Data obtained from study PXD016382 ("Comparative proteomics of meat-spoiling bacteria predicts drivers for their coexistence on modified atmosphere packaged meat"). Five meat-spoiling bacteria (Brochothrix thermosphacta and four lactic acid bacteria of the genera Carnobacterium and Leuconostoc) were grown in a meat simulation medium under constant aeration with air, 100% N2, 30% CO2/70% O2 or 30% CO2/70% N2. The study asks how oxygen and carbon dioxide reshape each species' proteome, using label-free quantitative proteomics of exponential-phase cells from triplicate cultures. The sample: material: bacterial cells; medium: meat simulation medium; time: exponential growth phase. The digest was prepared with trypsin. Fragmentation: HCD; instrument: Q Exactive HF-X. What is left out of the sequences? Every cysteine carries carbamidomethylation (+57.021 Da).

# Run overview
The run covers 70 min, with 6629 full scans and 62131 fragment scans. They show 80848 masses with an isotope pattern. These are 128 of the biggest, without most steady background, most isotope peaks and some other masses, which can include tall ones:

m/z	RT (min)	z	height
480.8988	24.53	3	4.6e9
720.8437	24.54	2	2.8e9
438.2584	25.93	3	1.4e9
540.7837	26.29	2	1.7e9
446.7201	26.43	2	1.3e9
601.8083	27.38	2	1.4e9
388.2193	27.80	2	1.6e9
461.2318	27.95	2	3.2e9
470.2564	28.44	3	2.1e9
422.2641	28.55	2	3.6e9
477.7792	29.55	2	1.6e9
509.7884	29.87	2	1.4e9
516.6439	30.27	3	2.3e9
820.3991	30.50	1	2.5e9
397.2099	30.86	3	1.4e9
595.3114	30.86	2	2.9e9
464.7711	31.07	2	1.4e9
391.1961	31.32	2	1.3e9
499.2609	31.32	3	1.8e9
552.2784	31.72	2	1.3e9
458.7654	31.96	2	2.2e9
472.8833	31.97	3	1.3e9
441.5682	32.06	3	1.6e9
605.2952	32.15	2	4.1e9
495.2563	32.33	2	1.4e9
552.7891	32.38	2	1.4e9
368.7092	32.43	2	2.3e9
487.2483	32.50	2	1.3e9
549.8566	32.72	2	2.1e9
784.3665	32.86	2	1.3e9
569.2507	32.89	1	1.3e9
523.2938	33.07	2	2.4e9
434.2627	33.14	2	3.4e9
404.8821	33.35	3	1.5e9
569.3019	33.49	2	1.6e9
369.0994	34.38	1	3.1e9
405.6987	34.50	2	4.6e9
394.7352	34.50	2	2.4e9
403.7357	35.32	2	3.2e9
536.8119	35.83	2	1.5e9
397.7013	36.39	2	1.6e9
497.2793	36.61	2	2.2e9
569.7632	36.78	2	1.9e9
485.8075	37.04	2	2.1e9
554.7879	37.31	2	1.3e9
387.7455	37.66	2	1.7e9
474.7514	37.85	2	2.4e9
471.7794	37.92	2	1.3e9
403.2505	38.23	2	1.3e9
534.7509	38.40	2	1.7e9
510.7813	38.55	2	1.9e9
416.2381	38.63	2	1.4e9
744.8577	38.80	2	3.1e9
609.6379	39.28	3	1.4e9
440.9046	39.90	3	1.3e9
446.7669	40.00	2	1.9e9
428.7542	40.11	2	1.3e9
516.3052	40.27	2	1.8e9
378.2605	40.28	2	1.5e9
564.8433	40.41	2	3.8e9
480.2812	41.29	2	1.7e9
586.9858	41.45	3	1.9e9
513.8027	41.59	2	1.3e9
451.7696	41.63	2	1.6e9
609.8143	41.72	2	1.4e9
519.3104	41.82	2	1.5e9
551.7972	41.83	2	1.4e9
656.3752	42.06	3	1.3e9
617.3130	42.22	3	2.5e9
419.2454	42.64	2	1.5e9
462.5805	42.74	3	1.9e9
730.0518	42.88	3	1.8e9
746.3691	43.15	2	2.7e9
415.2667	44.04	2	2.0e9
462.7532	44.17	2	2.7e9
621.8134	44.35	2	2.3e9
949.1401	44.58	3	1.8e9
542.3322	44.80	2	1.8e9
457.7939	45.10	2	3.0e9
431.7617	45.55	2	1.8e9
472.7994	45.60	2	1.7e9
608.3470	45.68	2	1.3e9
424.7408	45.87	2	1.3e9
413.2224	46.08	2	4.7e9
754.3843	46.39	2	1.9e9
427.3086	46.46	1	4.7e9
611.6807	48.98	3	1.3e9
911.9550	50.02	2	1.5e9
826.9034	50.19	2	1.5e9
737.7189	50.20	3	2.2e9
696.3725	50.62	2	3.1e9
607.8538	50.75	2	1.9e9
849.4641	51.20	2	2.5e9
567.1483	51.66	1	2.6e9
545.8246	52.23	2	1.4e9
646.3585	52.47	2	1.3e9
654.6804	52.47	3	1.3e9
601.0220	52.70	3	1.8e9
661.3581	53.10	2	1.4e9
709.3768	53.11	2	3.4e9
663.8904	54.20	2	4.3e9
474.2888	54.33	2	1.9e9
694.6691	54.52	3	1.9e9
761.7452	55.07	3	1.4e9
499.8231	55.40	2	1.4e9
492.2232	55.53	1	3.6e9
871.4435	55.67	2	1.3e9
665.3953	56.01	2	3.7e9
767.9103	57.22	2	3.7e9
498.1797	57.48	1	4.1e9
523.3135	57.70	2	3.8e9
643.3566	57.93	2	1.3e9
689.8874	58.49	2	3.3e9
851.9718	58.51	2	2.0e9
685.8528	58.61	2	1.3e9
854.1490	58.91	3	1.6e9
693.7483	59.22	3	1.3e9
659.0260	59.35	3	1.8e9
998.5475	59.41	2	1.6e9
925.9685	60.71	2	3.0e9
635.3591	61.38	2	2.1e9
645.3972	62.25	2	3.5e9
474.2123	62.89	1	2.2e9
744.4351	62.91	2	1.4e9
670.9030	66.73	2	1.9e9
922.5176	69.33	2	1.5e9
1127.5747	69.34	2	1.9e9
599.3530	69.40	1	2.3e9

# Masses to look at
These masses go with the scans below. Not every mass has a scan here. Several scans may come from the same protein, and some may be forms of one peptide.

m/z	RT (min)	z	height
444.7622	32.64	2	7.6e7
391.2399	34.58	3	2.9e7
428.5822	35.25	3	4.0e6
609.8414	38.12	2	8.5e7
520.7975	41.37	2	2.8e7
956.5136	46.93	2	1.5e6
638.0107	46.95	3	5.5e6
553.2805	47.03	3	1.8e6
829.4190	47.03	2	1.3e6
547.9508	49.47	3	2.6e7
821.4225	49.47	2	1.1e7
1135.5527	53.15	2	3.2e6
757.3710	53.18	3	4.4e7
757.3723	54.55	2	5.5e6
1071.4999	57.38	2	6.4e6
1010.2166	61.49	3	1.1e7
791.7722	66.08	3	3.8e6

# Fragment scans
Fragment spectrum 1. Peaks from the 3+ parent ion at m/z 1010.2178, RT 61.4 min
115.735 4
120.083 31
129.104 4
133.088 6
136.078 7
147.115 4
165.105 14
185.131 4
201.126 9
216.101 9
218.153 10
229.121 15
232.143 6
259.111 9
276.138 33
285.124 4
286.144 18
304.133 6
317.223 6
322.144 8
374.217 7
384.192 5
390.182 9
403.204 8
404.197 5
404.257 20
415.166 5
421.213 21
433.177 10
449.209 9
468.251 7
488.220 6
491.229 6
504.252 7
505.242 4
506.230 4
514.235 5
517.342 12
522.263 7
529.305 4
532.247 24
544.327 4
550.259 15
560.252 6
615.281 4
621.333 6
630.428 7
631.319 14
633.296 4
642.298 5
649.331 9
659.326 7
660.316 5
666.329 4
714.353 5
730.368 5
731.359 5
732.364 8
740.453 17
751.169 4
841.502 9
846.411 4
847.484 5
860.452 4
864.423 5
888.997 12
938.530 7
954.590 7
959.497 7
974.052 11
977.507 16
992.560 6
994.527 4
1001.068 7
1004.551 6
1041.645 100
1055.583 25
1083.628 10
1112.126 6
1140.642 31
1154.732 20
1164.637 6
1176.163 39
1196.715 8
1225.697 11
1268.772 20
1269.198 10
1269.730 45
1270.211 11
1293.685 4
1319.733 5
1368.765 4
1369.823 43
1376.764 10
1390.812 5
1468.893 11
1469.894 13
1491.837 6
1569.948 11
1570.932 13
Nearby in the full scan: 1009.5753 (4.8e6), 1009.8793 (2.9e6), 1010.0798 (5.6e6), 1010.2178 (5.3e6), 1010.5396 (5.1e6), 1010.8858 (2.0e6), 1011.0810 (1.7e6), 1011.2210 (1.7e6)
Peptide: FQNTSVAGIYAVGDITGHLELTPVAVAAGR isolated at M+1
Reliability: almost certain
Interpreted peaks: 1176.163 (y24++) | 276.138 (b2) | 120.083 (imm. F) | 1140.642 (y23++) | 1055.583 (y21++) | 286.144 (GDI internal) | 740.453 (y8) | 888.997 (y18++) | 1225.697 (y25++) | 974.052 (y20++) | 1269.198 (y26++) | 1376.764 (y28++) | 1083.628 (y11) | 841.502 (y9) | 390.182 (b3) | 259.111 (b2-NH3) | 1196.715 (y12) | 659.326 (b6-H2O) | 938.530 (y19++) | 954.590 (y10) | 136.078 (imm. Y) | 374.217 (y4) | 232.143 (y2) | 1112.126 (y22++) | 491.229 (b4) | 560.252 (b5-H2O) | 1491.837 (y15) | 1319.733 (y27++) | 660.316 (b6-NH3) | 1390.812 (y14) | 730.368 (b7-H2O) | 544.327 (y6)

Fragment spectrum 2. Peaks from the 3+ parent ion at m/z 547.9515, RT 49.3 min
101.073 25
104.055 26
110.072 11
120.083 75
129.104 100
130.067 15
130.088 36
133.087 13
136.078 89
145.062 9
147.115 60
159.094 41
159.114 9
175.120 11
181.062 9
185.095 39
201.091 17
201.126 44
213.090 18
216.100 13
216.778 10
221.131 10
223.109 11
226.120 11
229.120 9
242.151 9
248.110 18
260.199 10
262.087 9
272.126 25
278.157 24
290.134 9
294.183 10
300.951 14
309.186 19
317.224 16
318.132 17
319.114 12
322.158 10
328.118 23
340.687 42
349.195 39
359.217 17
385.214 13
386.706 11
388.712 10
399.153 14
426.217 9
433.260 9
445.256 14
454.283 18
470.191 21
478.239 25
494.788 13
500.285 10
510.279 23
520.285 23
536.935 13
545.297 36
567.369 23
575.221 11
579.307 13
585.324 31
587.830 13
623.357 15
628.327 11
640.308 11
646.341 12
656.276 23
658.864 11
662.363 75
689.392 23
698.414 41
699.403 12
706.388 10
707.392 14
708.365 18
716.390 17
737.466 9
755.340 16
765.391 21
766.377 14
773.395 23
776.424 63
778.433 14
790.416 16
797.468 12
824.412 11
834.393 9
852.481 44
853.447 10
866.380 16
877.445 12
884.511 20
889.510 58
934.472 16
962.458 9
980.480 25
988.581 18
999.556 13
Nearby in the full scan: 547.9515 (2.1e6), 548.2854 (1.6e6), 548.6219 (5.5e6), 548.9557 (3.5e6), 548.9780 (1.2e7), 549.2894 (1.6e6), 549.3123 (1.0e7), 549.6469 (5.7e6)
Peptide: KVMWYGSQIAEAMK
Reliability: almost certain
Interpreted peaks: 129.104 (y1-H2O) | 136.078 (imm. Y) | 662.363 (y6) | 147.115 (y1) | 159.094 (imm. W) | 349.195 (y3) | 545.297 (b4) | 130.088 (y1-NH3) | 104.055 (imm. M) | 478.239 (y4) | 980.480 (b8) | 101.073 (imm. Q) | 272.126 (AEA internal) | 278.157 (y2) | 773.395 (y7-NH3) | 765.391 (b6) | 708.365 (b5) | 359.217 (b3) | 790.416 (y7) | 934.472 (y9) | 385.214 (IAEA internal) | 386.706 (y7-H2O++)
Further peaks fit a co-eluting peptide: DPDAAWVLSGDKLEK (3+, m/z 548.62): 213.090 (b2) | 328.118 (b3) | 399.153 (b4) | 470.191 (b5) | 656.276 (b6) | 689.392 (y6) | 755.340 (b7) | 776.424 (y7) | 889.510 (y8) | 988.581 (y9)

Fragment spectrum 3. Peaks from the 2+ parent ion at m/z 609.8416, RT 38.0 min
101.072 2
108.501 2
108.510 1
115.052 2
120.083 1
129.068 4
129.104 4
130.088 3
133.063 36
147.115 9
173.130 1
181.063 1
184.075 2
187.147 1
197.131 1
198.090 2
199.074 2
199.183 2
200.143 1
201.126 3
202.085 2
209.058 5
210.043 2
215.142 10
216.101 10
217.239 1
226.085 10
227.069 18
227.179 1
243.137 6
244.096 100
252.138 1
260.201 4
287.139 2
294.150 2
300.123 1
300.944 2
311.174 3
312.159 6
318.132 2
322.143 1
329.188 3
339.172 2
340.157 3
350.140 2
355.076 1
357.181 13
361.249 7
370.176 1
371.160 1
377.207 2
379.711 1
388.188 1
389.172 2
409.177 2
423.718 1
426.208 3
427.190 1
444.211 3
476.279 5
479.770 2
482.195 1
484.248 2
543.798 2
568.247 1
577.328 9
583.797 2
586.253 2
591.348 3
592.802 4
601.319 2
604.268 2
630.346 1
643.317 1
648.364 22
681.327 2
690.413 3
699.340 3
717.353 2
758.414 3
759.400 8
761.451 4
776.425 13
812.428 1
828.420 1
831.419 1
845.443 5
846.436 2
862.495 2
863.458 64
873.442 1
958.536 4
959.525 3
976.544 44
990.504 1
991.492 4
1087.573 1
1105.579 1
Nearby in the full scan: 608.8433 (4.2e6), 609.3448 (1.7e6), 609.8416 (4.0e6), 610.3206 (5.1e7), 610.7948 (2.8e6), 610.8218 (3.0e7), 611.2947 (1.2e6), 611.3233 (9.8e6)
Peptide: LENTAVTLTEK
Reliability: almost certain
Interpreted peaks: 976.544 (y9) | 357.181 (b3) | 215.142 (a2) | 147.115 (y1) | 243.137 (b2) | 958.536 (y9-H2O) | 129.104 (y1-H2O) | 761.451 (y7) | 690.413 (y6) | 130.088 (y1-NH3) | 591.348 (y5) | 340.157 (b3-NH3) | 959.525 (y9-NH3) | 329.188 (a3) | 287.139 (NTA internal) | 339.172 (b3-H2O) | 479.770 (y9-H2O++) | 862.495 (y8) | 377.207 (y3) | 1105.579 (y10) | 1087.573 (y10-H2O)
Further peaks fit a co-eluting peptide: DQLSQATDTIK (2+, m/z 610.32): 244.096 (b2) | 260.201 (y2) | 361.249 (y3) | 444.211 (b4) | 476.279 (y4) | 577.328 (y5) | 643.317 (b6) | 648.364 (y6) | 776.425 (y7) | 863.458 (y8)

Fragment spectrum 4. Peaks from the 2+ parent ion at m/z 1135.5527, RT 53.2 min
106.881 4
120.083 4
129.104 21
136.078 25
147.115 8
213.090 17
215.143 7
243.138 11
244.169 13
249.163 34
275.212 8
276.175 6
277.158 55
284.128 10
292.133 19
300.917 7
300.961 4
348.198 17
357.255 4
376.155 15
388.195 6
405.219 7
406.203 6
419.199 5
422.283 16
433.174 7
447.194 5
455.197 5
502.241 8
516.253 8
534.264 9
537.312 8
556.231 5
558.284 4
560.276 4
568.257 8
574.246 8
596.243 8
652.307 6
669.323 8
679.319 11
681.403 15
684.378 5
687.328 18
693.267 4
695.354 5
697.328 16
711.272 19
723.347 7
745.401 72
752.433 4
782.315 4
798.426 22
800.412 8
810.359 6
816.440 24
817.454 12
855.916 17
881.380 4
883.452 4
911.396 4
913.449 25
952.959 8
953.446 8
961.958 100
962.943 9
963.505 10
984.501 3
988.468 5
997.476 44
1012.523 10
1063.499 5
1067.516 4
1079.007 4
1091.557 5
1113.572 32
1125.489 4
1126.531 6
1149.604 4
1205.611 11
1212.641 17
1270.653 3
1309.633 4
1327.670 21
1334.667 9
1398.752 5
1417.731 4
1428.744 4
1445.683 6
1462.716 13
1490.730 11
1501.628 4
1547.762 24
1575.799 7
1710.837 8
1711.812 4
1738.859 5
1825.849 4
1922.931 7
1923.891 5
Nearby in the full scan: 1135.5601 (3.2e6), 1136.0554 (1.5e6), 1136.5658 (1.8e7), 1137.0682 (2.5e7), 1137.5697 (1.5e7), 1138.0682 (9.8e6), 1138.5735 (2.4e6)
Peptide: LYAPDYGYDVTVDNFDFKK
Reliability: almost certain
Interpreted peaks: 961.958 (y16++) | 277.158 (b2) | 997.476 (y17++) | 249.163 (a2) | 1113.572 (y9) | 913.449 (y7) | 136.078 (imm. Y) | 1547.762 (y13) | 798.426 (y6) | 129.104 (y1-H2O) | 1327.670 (y11) | 711.272 (PDYGYD internal) | 348.198 (b3) | 1212.641 (y10) | 855.916 (y14++) | 213.090 (PD internal) | 422.283 (y3) | 376.155 (PDY internal) | 1490.730 (y12) | 284.128 (APD internal) | 1012.523 (y8) | 953.446 (y16-NH3++) | 952.959 (y16-H2O++) | 147.115 (y1) | 537.312 (y4) | 275.212 (y2) | 1710.837 (y14) | 596.243 (PDYGY internal) | 723.347 (b6) | 276.175 (FK internal) | 684.378 (y5) | 988.468 (y17-H2O++) | 447.194 (YAPD internal) | 695.354 (a6) | 560.276 (b5) | 120.083 (imm. F) | 1825.849 (y15) | 1079.007 (y18++)

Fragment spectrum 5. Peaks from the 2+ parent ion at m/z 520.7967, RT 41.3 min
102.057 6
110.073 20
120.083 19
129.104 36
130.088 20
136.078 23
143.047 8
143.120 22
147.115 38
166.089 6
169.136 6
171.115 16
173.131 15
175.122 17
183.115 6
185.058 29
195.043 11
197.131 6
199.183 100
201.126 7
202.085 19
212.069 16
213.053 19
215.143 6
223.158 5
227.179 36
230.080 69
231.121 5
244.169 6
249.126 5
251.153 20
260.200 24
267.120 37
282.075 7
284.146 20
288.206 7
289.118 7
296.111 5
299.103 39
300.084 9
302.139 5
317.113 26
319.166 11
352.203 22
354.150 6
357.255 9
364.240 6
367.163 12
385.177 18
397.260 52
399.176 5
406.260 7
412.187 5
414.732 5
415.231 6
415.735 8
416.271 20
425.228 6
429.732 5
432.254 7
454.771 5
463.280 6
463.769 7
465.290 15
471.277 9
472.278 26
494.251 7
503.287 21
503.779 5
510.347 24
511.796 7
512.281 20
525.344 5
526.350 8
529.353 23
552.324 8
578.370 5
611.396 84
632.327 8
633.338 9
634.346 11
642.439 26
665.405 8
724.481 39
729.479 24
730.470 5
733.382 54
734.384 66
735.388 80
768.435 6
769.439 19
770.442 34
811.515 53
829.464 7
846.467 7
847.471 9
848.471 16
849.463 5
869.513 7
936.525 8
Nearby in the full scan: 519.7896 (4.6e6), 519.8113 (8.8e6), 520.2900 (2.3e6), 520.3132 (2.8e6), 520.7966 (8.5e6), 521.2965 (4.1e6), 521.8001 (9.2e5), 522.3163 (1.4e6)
Peptide: DNSLTLHLK
Reliability: almost certain
Interpreted peaks: 611.396 (y5) | 230.080 (b2) | 811.515 (y7) | 397.260 (y3) | 299.103 (b3-H2O) | 724.481 (y6) | 147.115 (y1) | 129.104 (y1-H2O) | 317.113 (b3) | 260.200 (y2) | 510.347 (y4) | 352.203 (TLH internal) | 512.281 (precursor-NH3++) | 130.088 (y1-NH3) | 110.073 (imm. H) | 213.053 (b2-NH3) | 202.085 (a2) | 212.069 (b2-H2O) | 465.290 (LTLH internal) | 300.084 (b3-NH3) | 289.118 (a3) | 511.796 (precursor-H2O++) | 406.260 (y7++) | 364.240 (LHL internal) | 463.280 (y8++) | 412.187 (b4-H2O) | 454.771 (y8-NH3++)

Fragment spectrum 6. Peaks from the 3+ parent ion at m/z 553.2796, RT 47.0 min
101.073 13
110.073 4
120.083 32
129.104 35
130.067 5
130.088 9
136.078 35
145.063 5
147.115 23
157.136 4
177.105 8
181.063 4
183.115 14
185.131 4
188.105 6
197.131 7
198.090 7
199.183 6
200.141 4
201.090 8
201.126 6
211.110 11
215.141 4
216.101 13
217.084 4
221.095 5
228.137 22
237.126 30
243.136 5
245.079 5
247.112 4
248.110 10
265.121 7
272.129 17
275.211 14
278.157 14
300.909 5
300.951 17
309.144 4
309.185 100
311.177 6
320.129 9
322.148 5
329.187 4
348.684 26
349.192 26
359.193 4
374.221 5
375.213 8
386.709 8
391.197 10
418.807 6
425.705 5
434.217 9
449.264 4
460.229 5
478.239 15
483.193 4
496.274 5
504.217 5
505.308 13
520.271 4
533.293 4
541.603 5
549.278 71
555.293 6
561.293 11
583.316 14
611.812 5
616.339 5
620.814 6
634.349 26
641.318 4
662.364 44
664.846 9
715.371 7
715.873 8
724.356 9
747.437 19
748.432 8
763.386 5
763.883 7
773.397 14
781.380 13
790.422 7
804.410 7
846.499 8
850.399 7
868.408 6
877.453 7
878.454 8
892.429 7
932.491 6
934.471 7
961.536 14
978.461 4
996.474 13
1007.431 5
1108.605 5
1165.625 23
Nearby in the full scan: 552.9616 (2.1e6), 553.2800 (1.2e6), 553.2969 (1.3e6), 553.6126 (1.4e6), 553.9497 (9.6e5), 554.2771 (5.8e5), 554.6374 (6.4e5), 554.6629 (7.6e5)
Against scan 2, this peptide measures about 15.98 Da heavier. Recurring here: scan 2's y1, y2, y3, y4, y6, y7 and y9. Moved by the same mass: that scan's b4 to 561.293, b5 to 724.356, b6 to 781.380, b8 to 996.474.
Peptide: KVM(ox)WYGSQIAEAMK
Reliability: almost certain
Interpreted peaks: 549.278 (y5) | 662.364 (y6) | 129.104 (y1-H2O) | 136.078 (imm. Y) | 349.192 (y3) | 147.115 (y1) | 272.129 (AEA internal) | 478.239 (y4) | 773.397 (y7-NH3) | 278.157 (y2) | 996.474 (b8) | 781.380 (b6) | 101.073 (imm. Q) | 561.293 (b4) | 391.197 (b6++) | 130.088 (y1-NH3) | 724.356 (b5) | 386.709 (y7-H2O++) | 375.213 (b3) | 850.399 (b7-H2O) | 804.410 (b7-CH4SO) | 934.471 (y9) | 877.453 (y8) | 790.422 (y7) | 868.408 (b7) | 188.105 (b3++) | 460.229 (y4-H2O) | 425.705 (b7-H2O++) | 978.461 (b8-H2O) | 533.293 (a4)
Further peaks fit a co-eluting peptide: LNTYGFDVIETEKK (3+, m/z 552.96): 228.137 (b2) | 275.211 (y2) | 329.187 (b3) | 505.308 (y4) | 634.349 (y5) | 747.437 (y6) | 846.499 (y7) | 961.536 (y8) | 1108.605 (y9) | 1165.625 (y10)

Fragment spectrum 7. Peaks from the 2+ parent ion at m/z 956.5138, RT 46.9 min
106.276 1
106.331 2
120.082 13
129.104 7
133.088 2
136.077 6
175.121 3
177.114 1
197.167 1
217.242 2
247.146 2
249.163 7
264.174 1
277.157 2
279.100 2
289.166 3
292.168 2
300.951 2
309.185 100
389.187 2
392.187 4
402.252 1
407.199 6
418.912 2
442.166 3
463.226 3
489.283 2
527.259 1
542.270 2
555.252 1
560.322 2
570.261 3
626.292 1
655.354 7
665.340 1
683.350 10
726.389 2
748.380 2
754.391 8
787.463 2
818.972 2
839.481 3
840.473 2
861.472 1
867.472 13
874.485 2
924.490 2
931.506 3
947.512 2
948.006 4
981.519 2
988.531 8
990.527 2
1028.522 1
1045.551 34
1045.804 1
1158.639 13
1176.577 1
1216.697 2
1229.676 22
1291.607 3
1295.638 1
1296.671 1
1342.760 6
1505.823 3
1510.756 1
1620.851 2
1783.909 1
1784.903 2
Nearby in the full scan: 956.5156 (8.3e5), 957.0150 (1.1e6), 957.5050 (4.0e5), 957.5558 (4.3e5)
Peptide: KYDYIAIGGGSGGIASINR
Reliability: almost certain
Interpreted peaks: 1045.551 (y12) | 1229.676 (y14) | 1158.639 (y13) | 867.472 (b7) | 683.350 (b5) | 754.391 (b6) | 988.531 (y11) | 249.163 (YI-CO internal) | 655.354 (a5) | 136.077 (imm. Y) | 407.199 (b3) | 1342.760 (y15) | 948.006 (precursor-NH3++) | 392.187 (DYI internal) | 839.481 (a7) | 931.506 (y10) | 570.261 (b4) | 289.166 (y2) | 442.166 (YDY internal) | 175.121 (y1) | 463.226 (DYIA internal) | 1505.823 (y16) | 726.389 (a6) | 489.283 (y4) | 277.157 (YI internal) | 542.270 (a4) | 560.322 (y5) | 292.168 (b2) | 389.187 (b3-H2O) | 874.485 (y9) | 1620.851 (y17) | 924.490 (b8) | 981.519 (b9) | 279.100 (YD internal) | 1784.903 (y18 M+1) | 947.512 (precursor-H2O++) | 555.252 (YDYI internal) | 402.252 (y3) | 1783.909 (y18) | 665.340 (b5-H2O) | 1510.756 (b16) | 1028.522 (y12-NH3) | 264.174 (a2)

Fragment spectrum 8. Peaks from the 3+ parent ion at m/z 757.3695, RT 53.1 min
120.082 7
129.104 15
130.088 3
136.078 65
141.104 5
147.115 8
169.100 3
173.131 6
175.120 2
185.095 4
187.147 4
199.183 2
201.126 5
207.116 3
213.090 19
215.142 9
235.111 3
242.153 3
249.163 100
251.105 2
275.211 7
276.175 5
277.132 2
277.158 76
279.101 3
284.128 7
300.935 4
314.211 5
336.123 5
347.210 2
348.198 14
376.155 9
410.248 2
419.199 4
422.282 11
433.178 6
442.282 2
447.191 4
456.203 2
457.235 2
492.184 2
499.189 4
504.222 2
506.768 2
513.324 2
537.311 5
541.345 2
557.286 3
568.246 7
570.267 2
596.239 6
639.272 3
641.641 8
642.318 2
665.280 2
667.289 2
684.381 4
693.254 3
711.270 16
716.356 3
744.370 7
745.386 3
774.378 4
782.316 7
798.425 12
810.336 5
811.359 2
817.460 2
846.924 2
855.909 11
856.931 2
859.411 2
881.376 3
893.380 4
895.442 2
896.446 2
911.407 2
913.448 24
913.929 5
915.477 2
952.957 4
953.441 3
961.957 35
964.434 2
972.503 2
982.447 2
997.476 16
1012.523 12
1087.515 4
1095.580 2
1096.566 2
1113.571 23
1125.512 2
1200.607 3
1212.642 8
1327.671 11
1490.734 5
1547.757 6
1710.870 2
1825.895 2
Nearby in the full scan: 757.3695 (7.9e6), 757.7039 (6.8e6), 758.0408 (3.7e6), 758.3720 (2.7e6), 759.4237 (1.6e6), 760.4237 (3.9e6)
Same neutral mass as scan 4, in a different charge state and at about the same time. Shared peaks include scan 4's y9, y10, y11, y12, y13, y14++, y16++ and y17++.
Peptide: LYAPDYGYDVTVDNFDFKK
Reliability: almost certain
Interpreted peaks: 249.163 (a2) | 277.158 (b2) | 136.078 (imm. Y) | 961.957 (y16++) | 913.448 (y7) | 1113.571 (y9) | 213.090 (PD internal) | 997.476 (y17++) | 711.270 (PDYGYD internal) | 129.104 (y1-H2O) | 348.198 (b3) | 798.425 (y6) | 1012.523 (y8) | 1327.671 (y11) | 422.282 (y3) | 855.909 (y14++) | 376.155 (PDY internal) | 147.115 (y1) | 641.641 (y16+++) | 1212.642 (y10) | 275.211 (y2) | 120.082 (imm. F) | 284.128 (APD internal) | 1547.757 (y13) | 173.131 (VT-CO internal) | 596.239 (PDYGY internal) | 433.178 (PDYG internal) | 141.104 (AP-CO internal) | 336.123 (DYG internal) | 537.311 (y4) | 1490.734 (y12) | 201.126 (VT internal) | 276.175 (FK internal) | 499.189 (DYGY internal) | 447.191 (YAPD internal) | 774.378 (y13++) | 952.957 (y16-H2O++) | 185.095 (PD-CO internal) | 684.381 (y5) | 130.088 (y1-NH3) | 169.100 (AP internal) | 235.111 (YA internal) | 953.441 (y16-NH3++) | 207.116 (YA-CO internal) | 557.286 (y9++) | 279.101 (DY internal) | 251.105 (DY-CO internal) | 457.235 (y7++) | 895.442 (y7-H2O) | 506.768 (y8++)

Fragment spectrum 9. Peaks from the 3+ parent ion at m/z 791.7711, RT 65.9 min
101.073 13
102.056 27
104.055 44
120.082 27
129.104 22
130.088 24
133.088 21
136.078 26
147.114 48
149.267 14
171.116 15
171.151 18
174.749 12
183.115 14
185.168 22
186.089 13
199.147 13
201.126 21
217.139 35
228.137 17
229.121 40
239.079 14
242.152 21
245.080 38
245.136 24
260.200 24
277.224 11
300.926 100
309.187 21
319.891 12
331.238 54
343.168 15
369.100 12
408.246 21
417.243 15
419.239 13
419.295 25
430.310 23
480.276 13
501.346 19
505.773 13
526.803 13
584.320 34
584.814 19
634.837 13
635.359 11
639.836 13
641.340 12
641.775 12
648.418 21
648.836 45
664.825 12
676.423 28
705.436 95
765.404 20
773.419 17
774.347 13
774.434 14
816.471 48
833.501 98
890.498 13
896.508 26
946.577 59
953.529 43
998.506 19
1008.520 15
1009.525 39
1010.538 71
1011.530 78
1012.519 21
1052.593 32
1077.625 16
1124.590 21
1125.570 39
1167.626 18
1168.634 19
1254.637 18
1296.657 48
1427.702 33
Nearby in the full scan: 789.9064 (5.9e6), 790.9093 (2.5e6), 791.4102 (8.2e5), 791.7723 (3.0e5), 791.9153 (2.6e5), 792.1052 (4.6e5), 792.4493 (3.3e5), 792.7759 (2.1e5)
Peptide: VVGLHGIGYGVDEMIQGFAVAIK
Reliability: almost certain
Interpreted peaks: 833.501 (y8) | 705.436 (y7) | 946.577 (y9) | 331.238 (y3) | 147.114 (y1) | 816.471 (y8-NH3) | 1296.657 (b13) | 648.836 (b13++) | 104.055 (imm. M) | 953.529 (b10) | 245.080 (DE internal) | 217.139 (MI-CO internal) | 584.320 (b12++) | 1427.702 (b14) | 1052.593 (b11) | 676.423 (b7) | 102.056 (imm. E) | 120.082 (imm. F) | 136.078 (imm. Y) | 896.508 (b9) | 245.136 (MI internal) | 260.200 (y2) | 130.088 (y1-NH3) | 430.310 (y4) | 129.104 (y1-H2O) | 648.418 (y6) | 242.152 (IQ internal) | 501.346 (y5) | 1168.634 (b12 M+1) | 1167.626 (b12) | 171.151 (a2) | 228.137 (GIG internal) | 1077.625 (y10) | 171.116 (GL internal) | 639.836 (b13-H2O++) | 199.147 (b2) | 186.089 (QG internal) | 101.073 (imm. Q) | 526.803 (b11++)

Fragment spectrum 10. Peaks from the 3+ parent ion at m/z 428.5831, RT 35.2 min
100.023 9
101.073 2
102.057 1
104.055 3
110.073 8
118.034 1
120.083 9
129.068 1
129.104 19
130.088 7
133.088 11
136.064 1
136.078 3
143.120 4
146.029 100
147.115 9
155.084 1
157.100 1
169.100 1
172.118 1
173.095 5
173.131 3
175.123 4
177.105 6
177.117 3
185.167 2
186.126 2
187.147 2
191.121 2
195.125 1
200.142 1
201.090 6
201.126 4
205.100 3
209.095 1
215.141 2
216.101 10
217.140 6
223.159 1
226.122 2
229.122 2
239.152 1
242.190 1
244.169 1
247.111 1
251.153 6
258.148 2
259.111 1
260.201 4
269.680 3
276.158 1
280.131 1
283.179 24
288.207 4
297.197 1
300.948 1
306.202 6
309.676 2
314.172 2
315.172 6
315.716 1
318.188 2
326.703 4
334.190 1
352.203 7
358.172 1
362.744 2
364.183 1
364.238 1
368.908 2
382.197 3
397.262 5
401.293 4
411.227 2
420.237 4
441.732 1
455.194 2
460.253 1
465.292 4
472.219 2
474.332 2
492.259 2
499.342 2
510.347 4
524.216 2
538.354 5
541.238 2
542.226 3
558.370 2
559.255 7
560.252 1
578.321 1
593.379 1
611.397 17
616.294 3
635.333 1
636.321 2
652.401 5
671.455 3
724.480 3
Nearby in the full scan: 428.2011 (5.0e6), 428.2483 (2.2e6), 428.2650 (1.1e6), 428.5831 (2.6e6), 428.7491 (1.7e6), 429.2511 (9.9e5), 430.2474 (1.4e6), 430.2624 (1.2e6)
Peptide: NKDNSLTLHLK isolated at M+1
Reliability: almost certain
Interpreted peaks: 129.104 (y1-H2O) | 611.397 (y5) | 147.115 (y1) | 110.073 (imm. H) | 130.088 (y1-NH3) | 559.255 (b5) | 306.202 (y5++) | 397.262 (y3) | 260.201 (y2) | 510.347 (y4) | 542.226 (b5-NH3) | 724.480 (y6) | 362.744 (y6++) | 226.122 (b2-NH3) | 455.194 (b4-NH3) | 472.219 (b4) | 297.197 (y5-H2O++) | 242.190 (y2-H2O) | 280.131 (b5++)

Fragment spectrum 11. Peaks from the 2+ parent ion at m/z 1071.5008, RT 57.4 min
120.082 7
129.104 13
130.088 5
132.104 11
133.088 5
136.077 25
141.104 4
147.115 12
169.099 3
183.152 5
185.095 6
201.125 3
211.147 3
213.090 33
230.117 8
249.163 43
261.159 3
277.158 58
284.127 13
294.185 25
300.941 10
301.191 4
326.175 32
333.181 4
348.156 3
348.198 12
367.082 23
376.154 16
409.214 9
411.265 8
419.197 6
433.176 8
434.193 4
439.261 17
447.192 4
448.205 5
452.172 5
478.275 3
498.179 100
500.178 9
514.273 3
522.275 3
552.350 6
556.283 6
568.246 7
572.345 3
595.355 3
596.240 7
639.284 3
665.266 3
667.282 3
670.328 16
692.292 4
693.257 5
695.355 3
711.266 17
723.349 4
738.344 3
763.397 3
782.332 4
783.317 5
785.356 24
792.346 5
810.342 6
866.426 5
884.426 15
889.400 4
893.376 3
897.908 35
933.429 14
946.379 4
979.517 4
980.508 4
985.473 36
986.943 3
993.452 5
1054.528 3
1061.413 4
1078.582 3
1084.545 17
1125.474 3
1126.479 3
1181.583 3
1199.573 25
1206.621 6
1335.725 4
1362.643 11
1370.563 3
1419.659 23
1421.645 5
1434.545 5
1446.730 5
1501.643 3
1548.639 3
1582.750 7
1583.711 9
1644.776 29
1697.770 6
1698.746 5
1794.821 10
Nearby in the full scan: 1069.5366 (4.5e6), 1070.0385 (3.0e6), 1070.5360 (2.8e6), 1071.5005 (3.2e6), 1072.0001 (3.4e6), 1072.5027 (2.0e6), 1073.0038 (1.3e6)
Against scan 8, the neutral mass is about 128.10 Da lighter. The peaks in common include that scan's b2, b3 and y1. Moved by the same mass: that scan's y3 to 294.185 (y2 here), y4 to 409.214 (y3 here), y5 to 556.283 (y4 here), y6 to 670.328 (y5 here), y7 to 785.356 (y6 here).
Peptide: LYAPDYGYDVTVDNFDFK
Reliability: almost certain
Interpreted peaks: 277.158 (b2) | 249.163 (a2) | 985.473 (y8) | 897.908 (y15++) | 213.090 (PD internal) | 136.077 (imm. Y) | 1199.573 (y10) | 294.185 (y2) | 785.356 (y6) | 1419.659 (y12) | 1084.545 (y9) | 711.266 (PDYGYD internal) | 670.328 (y5) | 376.154 (PDY internal) | 884.426 (y7) | 933.429 (y16++) | 284.127 (APD internal) | 129.104 (y1-H2O) | 348.198 (b3) | 147.115 (y1) | 1362.643 (y11) | 1794.821 (y15) | 409.214 (y3) | 433.176 (PDYG internal) | 596.240 (PDYGY internal) | 120.082 (imm. F) | 556.283 (y4) | 185.095 (PD-CO internal) | 1697.770 (y14) | 130.088 (y1-NH3) | 889.400 (y15-NH3++) | 447.192 (YAPD internal) | 141.104 (AP-CO internal) | 723.349 (b6) | 169.099 (AP internal) | 201.125 (VT internal)

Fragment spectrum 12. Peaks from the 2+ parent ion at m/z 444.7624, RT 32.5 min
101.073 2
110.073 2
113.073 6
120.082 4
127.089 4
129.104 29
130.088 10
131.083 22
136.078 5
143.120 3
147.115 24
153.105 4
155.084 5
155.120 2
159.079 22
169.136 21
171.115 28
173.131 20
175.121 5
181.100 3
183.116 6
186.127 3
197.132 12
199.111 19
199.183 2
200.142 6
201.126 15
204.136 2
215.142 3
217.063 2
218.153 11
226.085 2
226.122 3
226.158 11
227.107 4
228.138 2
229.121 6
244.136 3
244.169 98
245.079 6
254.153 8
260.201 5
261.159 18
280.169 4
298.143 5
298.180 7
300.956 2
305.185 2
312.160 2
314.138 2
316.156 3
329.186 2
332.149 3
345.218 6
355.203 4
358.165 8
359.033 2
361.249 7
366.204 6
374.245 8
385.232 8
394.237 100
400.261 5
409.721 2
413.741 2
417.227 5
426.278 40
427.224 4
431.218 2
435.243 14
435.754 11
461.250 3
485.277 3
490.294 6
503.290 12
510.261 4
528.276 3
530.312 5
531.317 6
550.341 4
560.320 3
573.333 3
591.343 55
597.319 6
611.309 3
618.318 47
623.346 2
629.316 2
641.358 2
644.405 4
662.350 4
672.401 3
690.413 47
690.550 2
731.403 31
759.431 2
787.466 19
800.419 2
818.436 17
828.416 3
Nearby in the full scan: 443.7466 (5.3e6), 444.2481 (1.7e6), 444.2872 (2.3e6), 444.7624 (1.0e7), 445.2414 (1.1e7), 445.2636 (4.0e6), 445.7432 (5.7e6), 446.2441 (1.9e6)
Peptide: TPVTETLK
Reliability: almost certain
Interpreted peaks: 394.237 (y7++) | 591.343 (y5) | 690.413 (y6) | 129.104 (y1-H2O) | 171.115 (a2) | 147.115 (y1) | 199.111 (b2) | 787.466 (y7) | 435.754 (precursor-H2O++) | 130.088 (y1-NH3) | 385.232 (y7-H2O++) | 361.249 (y3) | 298.180 (b3) | 490.294 (y4) | 260.201 (y2) | 280.169 (b3-H2O) | 427.224 (PVTE internal) | 510.261 (b5-H2O) | 528.276 (b5) | 181.100 (b2-H2O) | 573.333 (y5-H2O) | 611.309 (b6-H2O) | 332.149 (TET internal) | 672.401 (y6-H2O) | 431.218 (VTET internal) | 641.358 (PVTETL internal) | 314.138 (TET-H2O internal)

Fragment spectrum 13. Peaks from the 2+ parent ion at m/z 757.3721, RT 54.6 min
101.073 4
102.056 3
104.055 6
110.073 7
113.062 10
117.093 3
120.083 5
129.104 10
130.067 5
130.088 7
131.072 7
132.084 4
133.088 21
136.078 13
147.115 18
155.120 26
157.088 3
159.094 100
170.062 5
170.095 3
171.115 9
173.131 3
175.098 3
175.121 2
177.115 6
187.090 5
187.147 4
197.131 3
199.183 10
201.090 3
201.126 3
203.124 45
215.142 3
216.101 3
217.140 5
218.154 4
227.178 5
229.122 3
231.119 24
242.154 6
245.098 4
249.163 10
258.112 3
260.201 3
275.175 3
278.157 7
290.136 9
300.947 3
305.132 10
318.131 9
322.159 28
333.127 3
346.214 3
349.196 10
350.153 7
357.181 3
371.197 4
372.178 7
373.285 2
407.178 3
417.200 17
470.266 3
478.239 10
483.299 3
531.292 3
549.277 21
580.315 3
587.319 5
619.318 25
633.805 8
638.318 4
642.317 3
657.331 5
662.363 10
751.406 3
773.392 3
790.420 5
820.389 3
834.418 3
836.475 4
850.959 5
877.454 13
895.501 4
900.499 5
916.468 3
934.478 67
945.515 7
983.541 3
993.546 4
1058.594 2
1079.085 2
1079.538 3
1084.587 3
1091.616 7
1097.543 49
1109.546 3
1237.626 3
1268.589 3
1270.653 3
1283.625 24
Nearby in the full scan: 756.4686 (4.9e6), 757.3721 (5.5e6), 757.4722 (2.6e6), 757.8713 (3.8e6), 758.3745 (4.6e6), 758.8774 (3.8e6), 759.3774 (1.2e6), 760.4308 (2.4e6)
Against scan 2, the neutral mass is about 128.10 Da lighter. Shared peaks include scan 2's y1, y2, y3, y4, y6, y7 and y9. Moved by the same mass: that scan's b3 to 231.119 (b2 here), b4 to 417.200 (b3 here).
Peptide: VMWYGSQIAEAMK
Reliability: almost certain
Interpreted peaks: 159.094 (imm. W) | 934.478 (y9) | 1097.543 (y10) | 203.124 (a2) | 322.159 (WY-CO internal) | 1283.625 (y11) | 231.119 (b2) | 549.277 (y5) | 147.115 (y1) | 417.200 (b3) | 136.078 (imm. Y) | 877.454 (y8) | 478.239 (y4) | 129.104 (y1-H2O) | 349.196 (y3) | 662.363 (y6) | 318.131 (MW internal) | 290.136 (MW-CO internal) | 633.805 (y11-NH3++) | 130.088 (y1-NH3) | 350.153 (WY internal) | 278.157 (y2) | 242.154 (QI internal) | 104.055 (imm. M) | 790.420 (y7) | 101.073 (imm. Q) | 201.090 (AE internal) | 1079.538 (y10-H2O) | 407.178 (WYG internal) | 216.101 (SQ internal) | 916.468 (y9-H2O) | 642.317 (y11++) | 773.392 (y7-NH3) | 102.056 (imm. E)

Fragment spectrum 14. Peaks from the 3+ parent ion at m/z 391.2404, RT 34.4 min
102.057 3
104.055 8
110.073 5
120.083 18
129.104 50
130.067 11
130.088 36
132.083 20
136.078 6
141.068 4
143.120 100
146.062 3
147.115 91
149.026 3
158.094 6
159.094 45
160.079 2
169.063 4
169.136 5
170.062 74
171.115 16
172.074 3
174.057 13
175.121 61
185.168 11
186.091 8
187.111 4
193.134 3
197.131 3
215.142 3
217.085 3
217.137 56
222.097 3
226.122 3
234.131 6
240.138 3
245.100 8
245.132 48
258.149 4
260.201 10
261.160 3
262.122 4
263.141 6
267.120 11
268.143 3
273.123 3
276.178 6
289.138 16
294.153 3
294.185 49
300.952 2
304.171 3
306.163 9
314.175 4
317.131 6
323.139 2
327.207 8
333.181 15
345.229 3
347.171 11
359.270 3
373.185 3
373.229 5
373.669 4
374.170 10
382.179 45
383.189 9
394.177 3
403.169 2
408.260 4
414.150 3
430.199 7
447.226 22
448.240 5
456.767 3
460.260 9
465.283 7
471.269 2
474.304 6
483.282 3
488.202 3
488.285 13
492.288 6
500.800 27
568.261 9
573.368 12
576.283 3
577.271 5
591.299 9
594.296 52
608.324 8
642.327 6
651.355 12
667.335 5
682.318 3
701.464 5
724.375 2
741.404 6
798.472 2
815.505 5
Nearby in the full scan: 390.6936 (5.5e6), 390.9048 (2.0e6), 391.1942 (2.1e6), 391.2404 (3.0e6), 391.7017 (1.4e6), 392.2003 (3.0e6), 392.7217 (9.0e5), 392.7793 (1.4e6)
Peptide: GLANNKVDVIK isolated at M+1
Reliability: almost certain
Interpreted peaks: 143.120 (a2) | 147.115 (y1) | 129.104 (y1-H2O) | 130.088 (y1-NH3) | 500.800 (y9++) | 171.115 (b2) | 573.368 (y5) | 260.201 (y2) | 465.283 (y8++) | 492.288 (y9-NH3++) | 474.304 (y4) | 815.505 (y7) | 701.464 (y6) | 408.260 (y7++) | 314.175 (VDV internal) | 359.270 (y3) | 456.767 (y8-NH3++)

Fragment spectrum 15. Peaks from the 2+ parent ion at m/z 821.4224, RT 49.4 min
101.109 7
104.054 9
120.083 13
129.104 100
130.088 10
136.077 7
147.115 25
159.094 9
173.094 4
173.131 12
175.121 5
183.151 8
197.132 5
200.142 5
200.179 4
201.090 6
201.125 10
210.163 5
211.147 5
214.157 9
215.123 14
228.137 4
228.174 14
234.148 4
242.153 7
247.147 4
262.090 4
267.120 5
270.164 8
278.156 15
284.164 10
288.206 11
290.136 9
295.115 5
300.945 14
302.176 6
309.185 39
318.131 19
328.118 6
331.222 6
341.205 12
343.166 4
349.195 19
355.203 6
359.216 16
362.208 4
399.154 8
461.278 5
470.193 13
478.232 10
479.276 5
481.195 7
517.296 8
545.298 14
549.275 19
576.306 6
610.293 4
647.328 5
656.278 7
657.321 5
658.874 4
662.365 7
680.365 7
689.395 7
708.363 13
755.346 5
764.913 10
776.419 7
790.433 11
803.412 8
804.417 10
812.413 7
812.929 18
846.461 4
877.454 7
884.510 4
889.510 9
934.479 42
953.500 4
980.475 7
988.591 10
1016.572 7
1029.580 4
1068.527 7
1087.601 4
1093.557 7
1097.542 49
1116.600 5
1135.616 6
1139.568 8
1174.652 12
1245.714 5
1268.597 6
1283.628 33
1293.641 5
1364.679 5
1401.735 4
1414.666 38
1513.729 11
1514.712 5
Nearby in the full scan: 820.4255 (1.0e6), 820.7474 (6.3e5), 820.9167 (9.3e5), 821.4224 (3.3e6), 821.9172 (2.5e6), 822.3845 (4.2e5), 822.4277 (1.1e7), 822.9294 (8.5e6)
The same neutral mass as scan 2, in a different charge state and at about the same time. Shared peaks include scan 2's b8, y1, y2, y3, y4, y6, y7 and y9.
Peptide: KVMWYGSQIAEAMK
Reliability: almost certain
Interpreted peaks: 129.104 (y1-H2O) | 1097.542 (y10) | 934.479 (y9) | 1414.666 (y12) | 1283.628 (y11) | 147.115 (y1) | 549.275 (y5) | 349.195 (y3) | 318.131 (MW internal) | 359.216 (b3) | 278.156 (y2) | 545.298 (b4) | 228.174 (b2) | 708.363 (b5) | 341.205 (b3-H2O) | 1513.729 (y13) | 790.433 (y7) | 478.232 (y4) | 130.088 (y1-NH3) | 214.157 (QI-CO internal) | 104.054 (imm. M) | 290.136 (MW-CO internal) | 159.094 (imm. W) | 680.365 (a5) | 1093.557 (b9) | 877.454 (y8) | 136.077 (imm. Y) | 481.195 (MWY internal) | 812.413 (precursor-H2O++) | 662.365 (y6) | 101.109 (a1) | 980.475 (b8) | 242.153 (QI internal) | 201.090 (AE internal) | 331.222 (a3) | 210.163 (b2-H2O) | 1364.679 (b12) | 211.147 (b2-NH3) | 1293.641 (b11) | 647.328 (b11++) | 173.094 (AE-CO internal) | 200.179 (a2)

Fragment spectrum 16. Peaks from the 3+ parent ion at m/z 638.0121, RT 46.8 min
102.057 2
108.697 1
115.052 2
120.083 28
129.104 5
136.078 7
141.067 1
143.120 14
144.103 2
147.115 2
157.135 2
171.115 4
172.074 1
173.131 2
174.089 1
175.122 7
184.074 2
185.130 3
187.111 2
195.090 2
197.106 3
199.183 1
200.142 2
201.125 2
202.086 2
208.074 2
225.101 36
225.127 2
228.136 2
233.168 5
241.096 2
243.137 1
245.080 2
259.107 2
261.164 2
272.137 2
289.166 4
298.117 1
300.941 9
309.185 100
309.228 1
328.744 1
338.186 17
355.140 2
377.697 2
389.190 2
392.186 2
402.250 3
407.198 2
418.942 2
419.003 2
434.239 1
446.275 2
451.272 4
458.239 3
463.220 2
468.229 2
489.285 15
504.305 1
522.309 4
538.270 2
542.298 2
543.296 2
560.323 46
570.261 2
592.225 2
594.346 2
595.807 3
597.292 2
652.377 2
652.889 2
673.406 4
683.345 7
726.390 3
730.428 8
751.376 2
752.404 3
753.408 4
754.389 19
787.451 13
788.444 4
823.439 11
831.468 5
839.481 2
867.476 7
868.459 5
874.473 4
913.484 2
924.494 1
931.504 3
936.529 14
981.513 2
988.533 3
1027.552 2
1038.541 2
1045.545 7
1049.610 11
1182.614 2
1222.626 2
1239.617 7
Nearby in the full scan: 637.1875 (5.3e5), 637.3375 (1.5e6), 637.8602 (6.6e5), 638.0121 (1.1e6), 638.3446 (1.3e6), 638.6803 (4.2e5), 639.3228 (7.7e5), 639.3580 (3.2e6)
The same neutral mass as scan 7, in a different charge state and at about the same time. Recurring here: that scan's y2, y3, y4, y5, y9, y10, y11 and y12.
Peptide: KYDYIAIGGGSGGIASINR
Reliability: almost certain
Interpreted peaks: 560.323 (y5) | 754.389 (b6) | 489.285 (y4) | 787.451 (y8) | 730.428 (y7) | 1045.545 (y12) | 867.476 (b7) | 1239.617 (b13) | 175.122 (y1) | 136.078 (imm. Y) | 683.345 (b5) | 753.408 (y16++) | 673.406 (y6) | 874.473 (y9) | 289.166 (y2) | 988.533 (y11) | 726.390 (a6) | 402.250 (y3) | 931.504 (y10) | 228.136 (IGG internal) | 1038.541 (b10) | 543.296 (y5-NH3) | 392.186 (DYI internal) | 377.697 (b6++) | 272.137 (y2-NH3) | 259.107 (GGGS internal) | 839.481 (a7) | 202.086 (GGS internal) | 913.484 (y10-H2O) | 570.261 (b4) | 1027.552 (y12-H2O) | 184.074 (GGS-H2O internal) | 389.190 (b3-H2O) | 981.513 (b9) | 407.198 (b3) | 172.074 (GGG internal) | 924.494 (b8) | 434.239 (b7++)
Further peaks fit a co-eluting peptide: SHILAITFSER (2+, m/z 637.36): 225.101 (b2) | 338.186 (b3) | 451.272 (b4) | 522.309 (b5) | 538.270 (y4) | 752.404 (y6) | 823.439 (y7) | 936.529 (y8) | 1049.610 (y9)

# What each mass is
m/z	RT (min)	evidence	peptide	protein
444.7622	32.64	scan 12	TPVTETLK	gorA
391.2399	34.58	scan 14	GLANNKVDVIK isolated at M+1	gorA
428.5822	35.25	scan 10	NKDNSLTLHLK isolated at M+1	gorA
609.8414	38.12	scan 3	LENTAVTLTEK	gorA
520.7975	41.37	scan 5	DNSLTLHLK	gorA
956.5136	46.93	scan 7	KYDYIAIGGGSGGIASINR	gorA
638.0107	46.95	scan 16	KYDYIAIGGGSGGIASINR	gorA
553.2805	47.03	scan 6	KVM(ox)WYGSQIAEAMK	gorA
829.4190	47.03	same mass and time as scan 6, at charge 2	KVM(ox)WYGSQIAEAMK	gorA
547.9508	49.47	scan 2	KVMWYGSQIAEAMK	gorA
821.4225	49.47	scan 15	KVMWYGSQIAEAMK	gorA
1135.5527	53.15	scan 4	LYAPDYGYDVTVDNFDFKK	gorA
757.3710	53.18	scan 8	LYAPDYGYDVTVDNFDFKK	gorA
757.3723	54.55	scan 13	VMWYGSQIAEAMK	gorA
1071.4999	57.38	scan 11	LYAPDYGYDVTVDNFDFK	gorA
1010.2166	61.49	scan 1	FQNTSVAGIYAVGDITGHLELTPVAVAAGR isolated at M+1	gorA
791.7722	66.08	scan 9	VVGLHGIGYGVDEMIQGFAVAIK	a variant or close relative of gorA

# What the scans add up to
- Scans 1, 2, 3, 4, 5, 6, 7, 8, 9, 10, 11, 12, 13, 14, 15 and 16: 12 peptides of Glutathione reductase (gorA, A0AAW9JQB9) or of its close relatives.